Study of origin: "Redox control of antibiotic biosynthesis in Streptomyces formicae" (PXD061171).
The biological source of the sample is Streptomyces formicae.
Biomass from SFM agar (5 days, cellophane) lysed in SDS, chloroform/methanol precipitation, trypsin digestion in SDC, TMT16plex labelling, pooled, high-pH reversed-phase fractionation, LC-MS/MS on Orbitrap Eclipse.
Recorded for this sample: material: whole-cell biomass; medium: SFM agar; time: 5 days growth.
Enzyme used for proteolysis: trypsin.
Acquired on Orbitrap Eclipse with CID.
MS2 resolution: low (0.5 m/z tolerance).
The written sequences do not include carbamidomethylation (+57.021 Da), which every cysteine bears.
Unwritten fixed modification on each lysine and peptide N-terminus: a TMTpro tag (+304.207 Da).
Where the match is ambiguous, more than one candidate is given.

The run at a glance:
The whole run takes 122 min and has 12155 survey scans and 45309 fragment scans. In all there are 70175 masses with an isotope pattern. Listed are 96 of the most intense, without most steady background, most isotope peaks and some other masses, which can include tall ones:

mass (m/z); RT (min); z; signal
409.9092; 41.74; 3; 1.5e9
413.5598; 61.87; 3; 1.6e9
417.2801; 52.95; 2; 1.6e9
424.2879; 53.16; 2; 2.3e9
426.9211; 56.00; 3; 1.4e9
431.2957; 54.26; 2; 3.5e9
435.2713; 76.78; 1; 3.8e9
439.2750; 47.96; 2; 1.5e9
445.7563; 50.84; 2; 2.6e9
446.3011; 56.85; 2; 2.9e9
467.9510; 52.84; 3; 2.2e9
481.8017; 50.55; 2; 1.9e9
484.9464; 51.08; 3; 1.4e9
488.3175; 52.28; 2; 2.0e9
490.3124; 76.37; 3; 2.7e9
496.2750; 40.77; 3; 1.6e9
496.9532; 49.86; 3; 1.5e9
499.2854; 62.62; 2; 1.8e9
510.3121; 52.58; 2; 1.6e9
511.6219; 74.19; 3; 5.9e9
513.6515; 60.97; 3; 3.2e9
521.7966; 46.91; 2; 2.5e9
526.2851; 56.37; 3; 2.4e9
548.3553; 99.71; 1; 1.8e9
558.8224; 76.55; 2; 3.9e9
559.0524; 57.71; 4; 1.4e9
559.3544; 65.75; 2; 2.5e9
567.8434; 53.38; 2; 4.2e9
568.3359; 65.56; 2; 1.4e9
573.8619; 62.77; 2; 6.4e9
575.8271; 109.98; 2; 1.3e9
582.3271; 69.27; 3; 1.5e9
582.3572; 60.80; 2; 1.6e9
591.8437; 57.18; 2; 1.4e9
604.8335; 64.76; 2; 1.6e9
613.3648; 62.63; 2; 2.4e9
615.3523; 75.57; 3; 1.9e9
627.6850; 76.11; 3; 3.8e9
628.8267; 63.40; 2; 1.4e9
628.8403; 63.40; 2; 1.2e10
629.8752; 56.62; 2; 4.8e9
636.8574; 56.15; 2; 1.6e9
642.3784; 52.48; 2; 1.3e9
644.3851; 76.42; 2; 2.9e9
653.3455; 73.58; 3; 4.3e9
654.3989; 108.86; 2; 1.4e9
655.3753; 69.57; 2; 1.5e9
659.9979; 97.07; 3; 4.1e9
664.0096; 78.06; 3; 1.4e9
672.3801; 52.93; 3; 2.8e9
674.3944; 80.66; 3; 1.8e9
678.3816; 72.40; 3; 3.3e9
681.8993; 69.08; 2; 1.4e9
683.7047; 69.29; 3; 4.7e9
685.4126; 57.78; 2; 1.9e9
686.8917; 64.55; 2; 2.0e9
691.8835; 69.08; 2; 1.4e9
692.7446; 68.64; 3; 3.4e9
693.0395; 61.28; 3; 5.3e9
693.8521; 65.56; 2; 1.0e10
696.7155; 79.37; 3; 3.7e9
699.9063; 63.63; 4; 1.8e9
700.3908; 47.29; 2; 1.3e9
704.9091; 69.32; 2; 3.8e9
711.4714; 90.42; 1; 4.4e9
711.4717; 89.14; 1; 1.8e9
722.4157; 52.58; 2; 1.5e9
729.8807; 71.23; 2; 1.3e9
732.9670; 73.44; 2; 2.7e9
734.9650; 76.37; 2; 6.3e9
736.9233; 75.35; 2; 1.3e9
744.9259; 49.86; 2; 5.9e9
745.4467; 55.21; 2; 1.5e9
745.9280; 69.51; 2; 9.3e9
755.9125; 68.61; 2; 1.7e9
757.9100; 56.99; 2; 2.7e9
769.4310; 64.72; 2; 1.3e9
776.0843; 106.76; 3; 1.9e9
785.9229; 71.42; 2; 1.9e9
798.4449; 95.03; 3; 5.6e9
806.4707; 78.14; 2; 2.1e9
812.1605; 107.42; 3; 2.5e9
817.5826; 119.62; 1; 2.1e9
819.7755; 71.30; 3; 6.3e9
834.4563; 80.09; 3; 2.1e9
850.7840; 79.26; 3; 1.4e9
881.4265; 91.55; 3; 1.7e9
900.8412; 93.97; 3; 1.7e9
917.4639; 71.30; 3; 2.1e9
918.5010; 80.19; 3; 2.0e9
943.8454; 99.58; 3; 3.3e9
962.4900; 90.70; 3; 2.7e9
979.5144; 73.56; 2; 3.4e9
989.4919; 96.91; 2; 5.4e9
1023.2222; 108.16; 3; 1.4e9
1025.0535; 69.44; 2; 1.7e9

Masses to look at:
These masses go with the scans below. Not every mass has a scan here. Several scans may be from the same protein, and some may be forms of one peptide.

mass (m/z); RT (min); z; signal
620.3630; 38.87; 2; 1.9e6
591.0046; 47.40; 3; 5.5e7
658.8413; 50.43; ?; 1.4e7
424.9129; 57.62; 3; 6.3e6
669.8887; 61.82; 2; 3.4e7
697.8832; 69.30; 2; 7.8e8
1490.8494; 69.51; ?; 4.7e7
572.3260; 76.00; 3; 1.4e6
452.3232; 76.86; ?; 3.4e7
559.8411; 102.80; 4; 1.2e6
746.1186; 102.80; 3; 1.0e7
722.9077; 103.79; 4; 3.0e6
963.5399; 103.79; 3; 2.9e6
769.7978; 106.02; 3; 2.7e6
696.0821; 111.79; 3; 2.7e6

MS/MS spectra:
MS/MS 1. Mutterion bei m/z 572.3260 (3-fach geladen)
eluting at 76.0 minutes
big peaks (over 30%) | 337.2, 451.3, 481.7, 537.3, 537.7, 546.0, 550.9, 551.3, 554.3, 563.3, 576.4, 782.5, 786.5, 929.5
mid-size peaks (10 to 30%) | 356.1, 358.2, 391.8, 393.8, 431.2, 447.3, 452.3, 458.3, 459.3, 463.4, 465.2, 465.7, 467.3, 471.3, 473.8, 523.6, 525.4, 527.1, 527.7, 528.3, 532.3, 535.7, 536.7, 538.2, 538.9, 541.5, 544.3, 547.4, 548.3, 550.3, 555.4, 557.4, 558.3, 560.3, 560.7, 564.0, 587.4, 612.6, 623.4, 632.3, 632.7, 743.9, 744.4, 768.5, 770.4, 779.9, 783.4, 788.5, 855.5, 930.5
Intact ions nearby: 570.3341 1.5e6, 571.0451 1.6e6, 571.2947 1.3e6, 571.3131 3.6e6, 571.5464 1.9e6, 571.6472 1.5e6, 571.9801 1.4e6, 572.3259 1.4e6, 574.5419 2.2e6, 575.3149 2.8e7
Candidate: AAEPIM(+15.99)PLHIFR
Posterior probability: 0.90
Protein: Putative exporter (KY5_4497, A0A291QDI9)
Assigned peaks: {"782.5": "y6", "391.8": "y6(2+)", "929.5": "y7 +M(+15.99)", "465.2": "y7(2+)", "447.3": "b2 +AA", "576.4": "b3 +E", "786.5": "b5 +PI", "467.3": "b6(2+) +M(+15.99)", "554.3": "y4-H2O", "768.5": "b5-H2O", "563.3": "b8-H2O(2+)", "548.3": "a3", "783.4": "y6 13C", "930.5": "y7 13C"}

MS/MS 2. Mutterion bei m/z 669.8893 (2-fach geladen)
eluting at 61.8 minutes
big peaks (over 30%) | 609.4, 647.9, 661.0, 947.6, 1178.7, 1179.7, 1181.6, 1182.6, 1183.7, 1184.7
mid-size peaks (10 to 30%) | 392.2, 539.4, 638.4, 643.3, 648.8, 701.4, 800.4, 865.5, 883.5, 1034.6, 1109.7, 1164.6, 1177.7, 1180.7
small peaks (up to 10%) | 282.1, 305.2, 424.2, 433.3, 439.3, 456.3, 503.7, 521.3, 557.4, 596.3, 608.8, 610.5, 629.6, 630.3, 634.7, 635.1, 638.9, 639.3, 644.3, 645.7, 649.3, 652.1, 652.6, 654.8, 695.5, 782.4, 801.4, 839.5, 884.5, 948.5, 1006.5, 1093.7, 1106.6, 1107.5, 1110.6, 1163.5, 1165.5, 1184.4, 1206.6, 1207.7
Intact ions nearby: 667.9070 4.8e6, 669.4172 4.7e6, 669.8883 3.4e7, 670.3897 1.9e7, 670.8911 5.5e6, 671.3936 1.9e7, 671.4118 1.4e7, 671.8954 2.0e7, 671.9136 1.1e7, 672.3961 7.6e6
Candidate: SFVGSTPIAR
Posterior probability: 0.99
Protein: methylmalonate-semialdehyde dehydrogenase (CoA acylating) (KY5_2882c, A0A291Q7Y1)
Assigned peaks: {"456.3": "y4", "557.4": "y5 +T", "701.4": "y7 +GS", "800.4": "y8 +V", "947.6": "y9 +F", "392.2": "b1 +S", "638.4": "b3 +FV", "695.5": "b4 +G", "782.4": "b5 +S", "883.5": "b6 +T", "1093.7": "b8 +PI", "1164.6": "b9 +A", "439.3": "y4-NH3", "521.3": "b2-H2O", "865.5": "b6-H2O", "539.4": "b2 or y5-H2O", "661.0": "precursor-H2O(2+)", "801.4": "y8 13C", "884.5": "b6 13C", "948.5": "y9 13C", "1165.5": "b9 13C"}

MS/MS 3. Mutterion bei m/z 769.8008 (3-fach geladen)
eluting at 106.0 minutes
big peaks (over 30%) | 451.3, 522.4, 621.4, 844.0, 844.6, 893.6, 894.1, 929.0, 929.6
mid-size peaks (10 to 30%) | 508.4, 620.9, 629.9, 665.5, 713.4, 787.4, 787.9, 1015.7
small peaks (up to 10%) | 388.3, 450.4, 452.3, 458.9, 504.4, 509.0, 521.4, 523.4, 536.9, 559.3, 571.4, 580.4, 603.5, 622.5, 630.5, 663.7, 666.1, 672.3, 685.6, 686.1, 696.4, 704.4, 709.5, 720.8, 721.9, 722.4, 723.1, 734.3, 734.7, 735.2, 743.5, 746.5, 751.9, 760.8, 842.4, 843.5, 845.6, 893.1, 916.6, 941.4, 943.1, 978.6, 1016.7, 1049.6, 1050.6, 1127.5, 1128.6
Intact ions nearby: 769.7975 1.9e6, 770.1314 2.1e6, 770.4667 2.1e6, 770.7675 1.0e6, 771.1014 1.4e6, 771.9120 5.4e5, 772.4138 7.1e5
Candidate: AISAVVAVGSVADELVAK
Posterior probability: 0.99
Protein: methylmalonate-semialdehyde dehydrogenase (CoA acylating) (KY5_2882c, A0A291Q7Y1)
Assigned peaks: {"451.3": "y1 +K", "522.4": "y2 +A", "621.4": "y3 +V", "978.6": "y6 +DEL", "1049.6": "y7 +A", "696.4": "y11(2+)", "746.5": "b5", "916.6": "b7 +VA", "1015.7": "b8 +V", "508.4": "b8(2+)", "536.9": "b9(2+) +G", "580.4": "b10(2+) +S", "629.9": "b11(2+) +V", "665.5": "b12(2+) +A", "787.4": "b14(2+) +DE", "844.0": "b15(2+) +L", "893.6": "b16(2+) +V", "929.0": "b17(2+) +A", "504.4": "y2-H2O", "620.9": "b11-H2O(2+)", "452.3": "y1 13C", "523.4": "y2 13C", "622.5": "y3 13C", "1016.7": "b8 13C", "1050.6": "y7 13C"}

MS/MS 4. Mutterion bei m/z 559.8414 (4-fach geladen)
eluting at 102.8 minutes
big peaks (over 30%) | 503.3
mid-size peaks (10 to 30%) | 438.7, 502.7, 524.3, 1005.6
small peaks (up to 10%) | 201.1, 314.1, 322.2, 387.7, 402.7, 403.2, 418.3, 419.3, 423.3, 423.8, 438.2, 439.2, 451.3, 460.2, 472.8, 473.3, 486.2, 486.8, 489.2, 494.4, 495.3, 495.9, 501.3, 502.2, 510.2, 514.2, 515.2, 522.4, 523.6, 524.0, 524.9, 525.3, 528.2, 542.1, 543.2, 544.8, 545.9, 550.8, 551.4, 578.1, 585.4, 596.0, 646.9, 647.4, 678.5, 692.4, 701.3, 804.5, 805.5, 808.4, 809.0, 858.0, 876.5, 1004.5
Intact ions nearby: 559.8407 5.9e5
Relative to scan 3, this peptide measures about 71.04 Da lighter. The peaks in common include that scan's y1 and y2. Shifted by that mass, divided by the ion's charge: scan 3's b9(2+) to 501.3 (b8(2+) here).
Candidate: ISAVVAVGSVADELVAK
Posterior probability: 0.90
Protein: methylmalonate-semialdehyde dehydrogenase (CoA acylating) (KY5_2882c, A0A291Q7Y1)
Assigned peaks: {"451.3": "y1 +K", "522.4": "y2 +A", "646.9": "y10(2+)", "418.3": "b1 +I", "501.3": "b8(2+)", "585.4": "b10-H2O(2+)", "678.5": "b12-H2O(2+)"}

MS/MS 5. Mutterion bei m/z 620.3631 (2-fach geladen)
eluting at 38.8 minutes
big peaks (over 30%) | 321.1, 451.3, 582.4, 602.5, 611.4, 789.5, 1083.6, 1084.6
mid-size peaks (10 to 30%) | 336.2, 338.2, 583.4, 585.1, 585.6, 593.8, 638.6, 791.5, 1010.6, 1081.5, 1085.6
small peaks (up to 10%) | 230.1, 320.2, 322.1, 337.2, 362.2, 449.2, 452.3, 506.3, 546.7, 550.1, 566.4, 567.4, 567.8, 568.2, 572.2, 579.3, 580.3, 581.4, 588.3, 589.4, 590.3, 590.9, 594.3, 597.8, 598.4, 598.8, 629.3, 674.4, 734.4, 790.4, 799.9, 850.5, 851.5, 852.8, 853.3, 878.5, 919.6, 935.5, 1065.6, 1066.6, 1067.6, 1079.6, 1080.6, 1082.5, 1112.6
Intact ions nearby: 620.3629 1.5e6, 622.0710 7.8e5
Candidate: GSGPADK
Posterior probability: 0.98
Protein: Putative exporter (KY5_4497, A0A291QDI9)
Assigned peaks: {"451.3": "y1 +K", "566.4": "y2 +D", "734.4": "y4 +PA", "791.5": "y5 +G", "878.5": "y6 +S", "362.2": "b1 +G", "449.2": "b2 +S", "506.3": "b3 +G", "674.4": "b5 +PA", "789.5": "b6 +D", "611.4": "precursor-H2O(2+)", "452.3": "y1 13C", "790.4": "b6 13C"}

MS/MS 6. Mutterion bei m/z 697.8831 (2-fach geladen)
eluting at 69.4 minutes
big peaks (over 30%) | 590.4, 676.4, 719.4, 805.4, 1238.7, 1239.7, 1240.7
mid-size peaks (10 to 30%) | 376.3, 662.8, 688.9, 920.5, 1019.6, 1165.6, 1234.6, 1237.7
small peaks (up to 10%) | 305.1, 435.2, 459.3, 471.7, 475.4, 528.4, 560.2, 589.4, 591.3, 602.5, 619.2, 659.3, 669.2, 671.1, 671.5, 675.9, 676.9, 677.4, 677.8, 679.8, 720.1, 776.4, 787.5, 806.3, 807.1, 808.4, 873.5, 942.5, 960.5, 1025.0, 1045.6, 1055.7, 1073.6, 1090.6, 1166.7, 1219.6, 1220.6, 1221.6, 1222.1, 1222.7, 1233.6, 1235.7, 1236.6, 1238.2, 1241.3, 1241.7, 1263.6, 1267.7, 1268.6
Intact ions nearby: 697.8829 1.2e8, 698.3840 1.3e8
Candidate: AVDEGPSLFR
Posterior probability: 0.99
Protein: DUF4287 domain-containing protein (KY5_3280, A0A291Q9Q9)
Assigned peaks: {"435.2": "y3 +LFR", "676.4": "y6 +GPS", "805.4": "y7 +E", "920.5": "y8 +D", "1019.6": "y9 +V", "376.3": "b1 +A", "475.4": "b2 +V", "590.4": "b3 +D", "719.4": "b4 +E", "776.4": "b5 +G", "873.5": "b6 +P", "960.5": "b7 +S", "1073.6": "b8 +L", "1220.6": "b9 +F", "305.1": "y2-NH3", "787.5": "y7-H2O", "942.5": "b7-H2O", "1045.6": "a8", "688.9": "precursor-H2O(2+)", "591.3": "b3 13C", "806.3": "y7 13C", "1221.6": "b9 13C"}

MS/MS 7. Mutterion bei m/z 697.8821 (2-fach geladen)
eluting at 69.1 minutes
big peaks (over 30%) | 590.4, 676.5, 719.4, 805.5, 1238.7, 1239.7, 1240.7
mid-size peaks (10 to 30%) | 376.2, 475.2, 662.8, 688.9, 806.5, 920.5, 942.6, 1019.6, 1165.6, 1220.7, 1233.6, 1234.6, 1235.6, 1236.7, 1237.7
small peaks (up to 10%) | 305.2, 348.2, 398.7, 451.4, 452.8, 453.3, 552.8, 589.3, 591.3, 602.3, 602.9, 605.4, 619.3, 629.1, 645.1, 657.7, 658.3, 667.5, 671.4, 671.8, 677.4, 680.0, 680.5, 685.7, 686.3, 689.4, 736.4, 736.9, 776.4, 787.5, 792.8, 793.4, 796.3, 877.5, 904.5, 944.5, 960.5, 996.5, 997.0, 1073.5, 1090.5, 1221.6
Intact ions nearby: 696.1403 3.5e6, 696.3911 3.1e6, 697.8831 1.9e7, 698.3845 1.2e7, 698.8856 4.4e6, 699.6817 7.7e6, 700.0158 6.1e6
The same precursor as scan 6 and at about the same time. Shared peaks include scan 6's b5, b7, b8, b9, y6, y7, y8 and y9.
Candidate: AVDEGPSLFR
Posterior probability: 0.99
Protein: DUF4287 domain-containing protein (KY5_3280, A0A291Q9Q9)
Assigned peaks: {"619.3": "y5", "676.5": "y6 +G", "805.5": "y7 +E", "920.5": "y8 +D", "1019.6": "y9 +V", "376.2": "b1 +A", "475.2": "b2 +V", "590.4": "b3 +D", "719.4": "b4 +E", "776.4": "b5 +G", "960.5": "b7 +PS", "1073.5": "b8 +L", "1220.7": "b9 +F", "305.2": "y2-NH3", "602.3": "y5-NH3", "787.5": "y7-H2O", "942.6": "b7-H2O", "348.2": "a1", "688.9": "precursor-H2O(2+)", "591.3": "b3 13C", "677.4": "y6 13C", "806.5": "y7 13C", "1221.6": "b9 13C"}

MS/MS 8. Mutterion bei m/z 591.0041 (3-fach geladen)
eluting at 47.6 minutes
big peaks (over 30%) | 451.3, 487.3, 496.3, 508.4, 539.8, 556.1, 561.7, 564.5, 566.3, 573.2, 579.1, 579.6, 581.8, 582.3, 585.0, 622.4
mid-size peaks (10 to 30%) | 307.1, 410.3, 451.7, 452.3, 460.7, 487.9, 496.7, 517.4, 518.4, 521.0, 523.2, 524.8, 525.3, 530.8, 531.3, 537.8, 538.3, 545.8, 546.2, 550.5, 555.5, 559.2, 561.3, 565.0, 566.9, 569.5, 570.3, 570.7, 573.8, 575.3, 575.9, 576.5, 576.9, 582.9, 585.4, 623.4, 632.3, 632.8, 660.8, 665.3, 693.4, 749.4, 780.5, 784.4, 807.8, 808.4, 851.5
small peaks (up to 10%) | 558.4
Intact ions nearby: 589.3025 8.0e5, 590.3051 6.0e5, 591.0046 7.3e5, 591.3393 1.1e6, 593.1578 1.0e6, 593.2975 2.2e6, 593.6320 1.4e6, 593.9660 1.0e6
Candidate: YIHTTASANGK
Posterior probability: 0.99
Protein: methylmalonate-semialdehyde dehydrogenase (CoA acylating) (KY5_2882c, A0A291Q7Y1)
Assigned peaks: {"451.3": "y1 +K", "508.4": "y2 +G", "622.4": "y3 +N", "693.4": "y4 +A", "780.5": "y5 +S", "851.5": "y6 +A", "410.3": "b4(2+)", "460.7": "b5(2+) +T", "496.3": "b6(2+) +A", "539.8": "b7(2+) +S", "575.3": "b8(2+) +A", "632.3": "b9(2+) +N", "660.8": "b10(2+) +G", "585.0": "precursor-H2O(3+)", "623.4": "y3 13C"}

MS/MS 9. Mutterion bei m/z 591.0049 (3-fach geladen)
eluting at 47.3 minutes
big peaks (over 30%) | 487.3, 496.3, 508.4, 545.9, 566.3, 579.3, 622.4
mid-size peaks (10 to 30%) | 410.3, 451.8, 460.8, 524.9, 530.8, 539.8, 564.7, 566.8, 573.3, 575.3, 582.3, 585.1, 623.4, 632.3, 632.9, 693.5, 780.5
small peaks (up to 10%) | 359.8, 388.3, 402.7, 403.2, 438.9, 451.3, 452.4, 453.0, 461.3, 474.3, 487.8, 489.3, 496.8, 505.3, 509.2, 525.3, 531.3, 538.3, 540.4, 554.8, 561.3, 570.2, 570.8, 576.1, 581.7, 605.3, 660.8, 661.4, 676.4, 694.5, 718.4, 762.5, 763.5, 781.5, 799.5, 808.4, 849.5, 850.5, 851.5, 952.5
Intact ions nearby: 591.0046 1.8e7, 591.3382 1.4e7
Same precursor as scan 8 and at about the same time. Recurring here: that scan's b9(2+), b10(2+), y1, y2, y3, y4, y5 and y6.
Candidate: YIHTTASANGK
Posterior probability: 0.99
Protein: methylmalonate-semialdehyde dehydrogenase (CoA acylating) (KY5_2882c, A0A291Q7Y1)
Assigned peaks: {"451.3": "y1 +K", "508.4": "y2 +G", "622.4": "y3 +N", "693.5": "y4 +A", "780.5": "y5 +S", "851.5": "y6 +A", "952.5": "y7 +T", "718.4": "b3 +YIH", "359.8": "b3(2+)", "410.3": "b4(2+) +T", "460.8": "b5(2+) +T", "496.3": "b6(2+) +A", "539.8": "b7(2+) +S", "575.3": "b8(2+) +A", "632.3": "b9(2+) +N", "660.8": "b10(2+) +G", "676.4": "y4-NH3", "762.5": "y5-H2O", "763.5": "y5-NH3", "451.8": "b5-H2O(2+)", "487.3": "b6-H2O(2+)", "566.3": "b8-H2O(2+)", "585.1": "precursor-H2O(3+)", "509.2": "y2 13C", "623.4": "y3 13C", "694.5": "y4 13C", "781.5": "y5 13C"}

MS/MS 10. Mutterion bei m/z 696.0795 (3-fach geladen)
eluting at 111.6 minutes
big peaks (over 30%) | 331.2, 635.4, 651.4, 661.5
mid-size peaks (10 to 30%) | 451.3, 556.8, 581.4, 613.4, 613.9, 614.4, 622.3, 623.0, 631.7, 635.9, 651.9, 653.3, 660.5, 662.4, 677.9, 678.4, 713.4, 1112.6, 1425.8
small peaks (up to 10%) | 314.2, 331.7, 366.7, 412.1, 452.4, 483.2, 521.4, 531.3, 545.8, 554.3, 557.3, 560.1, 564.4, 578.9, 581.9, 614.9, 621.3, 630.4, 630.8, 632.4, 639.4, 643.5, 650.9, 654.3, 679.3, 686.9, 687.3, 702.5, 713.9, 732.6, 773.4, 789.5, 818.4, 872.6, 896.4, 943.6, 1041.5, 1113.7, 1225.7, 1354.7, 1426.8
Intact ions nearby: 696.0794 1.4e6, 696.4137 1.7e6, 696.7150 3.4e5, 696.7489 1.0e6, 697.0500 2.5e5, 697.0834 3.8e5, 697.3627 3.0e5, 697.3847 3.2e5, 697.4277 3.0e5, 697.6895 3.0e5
Candidate: not identified

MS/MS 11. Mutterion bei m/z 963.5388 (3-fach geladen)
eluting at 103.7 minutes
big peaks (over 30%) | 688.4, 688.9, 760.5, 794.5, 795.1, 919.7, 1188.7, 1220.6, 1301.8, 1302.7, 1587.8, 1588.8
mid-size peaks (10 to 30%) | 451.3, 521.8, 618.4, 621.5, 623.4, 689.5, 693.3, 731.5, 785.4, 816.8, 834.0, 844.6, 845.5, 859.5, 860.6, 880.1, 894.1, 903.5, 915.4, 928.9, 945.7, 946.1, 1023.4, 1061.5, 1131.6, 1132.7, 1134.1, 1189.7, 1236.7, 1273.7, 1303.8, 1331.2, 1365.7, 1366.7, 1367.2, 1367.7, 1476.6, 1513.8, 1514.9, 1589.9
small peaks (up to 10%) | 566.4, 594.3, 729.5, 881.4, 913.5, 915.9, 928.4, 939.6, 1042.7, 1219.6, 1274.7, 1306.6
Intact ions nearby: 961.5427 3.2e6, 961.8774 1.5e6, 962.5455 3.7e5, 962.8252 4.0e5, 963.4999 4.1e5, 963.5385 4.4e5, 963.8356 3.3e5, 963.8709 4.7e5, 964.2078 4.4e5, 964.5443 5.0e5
Candidate: IAELLSEAGLPDGVFNVVHGDK
Posterior probability: 0.99
Protein: methylmalonate-semialdehyde dehydrogenase (CoA acylating) (KY5_2882c, A0A291Q7Y1)
Assigned peaks: {"451.3": "y1 +K", "566.4": "y2 +D", "623.4": "y3 +G", "760.5": "y4 +H", "859.5": "y5 +V", "688.4": "y10(2+)", "1587.8": "y12 +PD", "794.5": "y12(2+)", "618.4": "b3 +IAE", "731.5": "b4 +L", "844.6": "b5 +L", "1131.6": "b8 +SEA", "1188.7": "b9 +G", "1301.8": "b10 +L", "1513.8": "b12 +PD", "1134.1": "b19(2+)", "913.5": "b6-H2O", "1042.7": "b7-H2O", "1273.7": "a10", "1219.6": "y8 or b21(2+)", "845.5": "b5 13C", "860.6": "y5 13C", "1132.7": "b8 13C", "1189.7": "b9 13C", "1302.7": "b10 13C", "1514.9": "b12 13C", "1588.8": "y12 13C"}

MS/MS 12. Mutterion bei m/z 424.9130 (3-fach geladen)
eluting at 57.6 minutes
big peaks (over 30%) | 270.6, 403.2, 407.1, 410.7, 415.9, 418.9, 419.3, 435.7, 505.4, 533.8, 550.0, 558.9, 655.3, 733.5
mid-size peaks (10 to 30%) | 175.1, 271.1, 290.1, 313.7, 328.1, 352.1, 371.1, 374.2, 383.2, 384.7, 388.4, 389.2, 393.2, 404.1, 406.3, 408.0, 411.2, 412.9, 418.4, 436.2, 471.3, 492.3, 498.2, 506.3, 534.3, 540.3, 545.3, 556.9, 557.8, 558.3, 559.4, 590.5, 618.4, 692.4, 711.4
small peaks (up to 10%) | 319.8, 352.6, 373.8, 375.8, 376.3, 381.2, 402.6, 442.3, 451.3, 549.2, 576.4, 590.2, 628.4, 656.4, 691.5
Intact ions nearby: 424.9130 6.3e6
Candidate: TVLDHLDR
Posterior probability: 0.99
Protein: DNA 3'-5' helicase (KY5_5304, A0A291QFE0)
Assigned peaks: {"175.1": "y1 +R", "290.1": "y2 +D", "403.2": "y3 +L", "540.3": "y4 +H", "270.6": "y4(2+)", "655.3": "y5 +D", "328.1": "y5(2+)", "384.7": "y6(2+) +L", "406.3": "b1 +T", "505.4": "b2 +V", "618.4": "b3 +L", "733.5": "b4 +D", "435.7": "b5(2+) +H", "492.3": "b6(2+) +L", "550.0": "b7(2+) +D", "418.9": "precursor-H2O(3+)", "404.1": "y3 13C", "506.3": "b2 13C", "656.4": "y5 13C"}

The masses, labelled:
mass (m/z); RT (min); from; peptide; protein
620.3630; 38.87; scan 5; GSGPADK; Putative exporter (A0A291QDI9)
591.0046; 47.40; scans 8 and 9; YIHTTASANGK; methylmalonate-semialdehyde dehydrogenase (CoA acylating) (A0A291Q7Y1)
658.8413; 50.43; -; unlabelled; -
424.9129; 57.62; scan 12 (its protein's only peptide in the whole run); TVLDHLDR; DNA 3'-5' helicase (A0A291QFE0) (rests on one peptide)
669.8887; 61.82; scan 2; SFVGSTPIAR; methylmalonate-semialdehyde dehydrogenase (CoA acylating) (A0A291Q7Y1)
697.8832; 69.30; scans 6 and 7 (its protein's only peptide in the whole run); AVDEGPSLFR; DUF4287 domain-containing protein (A0A291Q9Q9) (rests on one peptide)
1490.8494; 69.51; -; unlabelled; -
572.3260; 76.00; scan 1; AAEPIM(+15.99)PLHIFR; Putative exporter (A0A291QDI9)
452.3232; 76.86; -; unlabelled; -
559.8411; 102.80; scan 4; ISAVVAVGSVADELVAK; methylmalonate-semialdehyde dehydrogenase (CoA acylating) (A0A291Q7Y1)
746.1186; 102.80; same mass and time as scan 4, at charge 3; ISAVVAVGSVADELVAK; methylmalonate-semialdehyde dehydrogenase (CoA acylating) (A0A291Q7Y1)
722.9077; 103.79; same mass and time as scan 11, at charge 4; IAELLSEAGLPDGVFNVVHGDK; methylmalonate-semialdehyde dehydrogenase (CoA acylating) (A0A291Q7Y1)
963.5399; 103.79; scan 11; IAELLSEAGLPDGVFNVVHGDK; methylmalonate-semialdehyde dehydrogenase (CoA acylating) (A0A291Q7Y1)
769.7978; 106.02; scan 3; AISAVVAVGSVADELVAK; methylmalonate-semialdehyde dehydrogenase (CoA acylating) (A0A291Q7Y1)
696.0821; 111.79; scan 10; unlabelled; -

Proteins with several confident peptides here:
- Scans 1 and 5: 2 peptides of Putative exporter (KY5_4497, A0A291QDI9). These scans cover residues 269-280 and 513-519 of its 541 residues.
- Scans 2, 3, 4, 8, 9 and 11: 5 peptides of methylmalonate-semialdehyde dehydrogenase (CoA acylating) (KY5_2882c, A0A291Q7Y1). These scans cover residues 186-207, 223-243 and 284-301 of its 500 residues.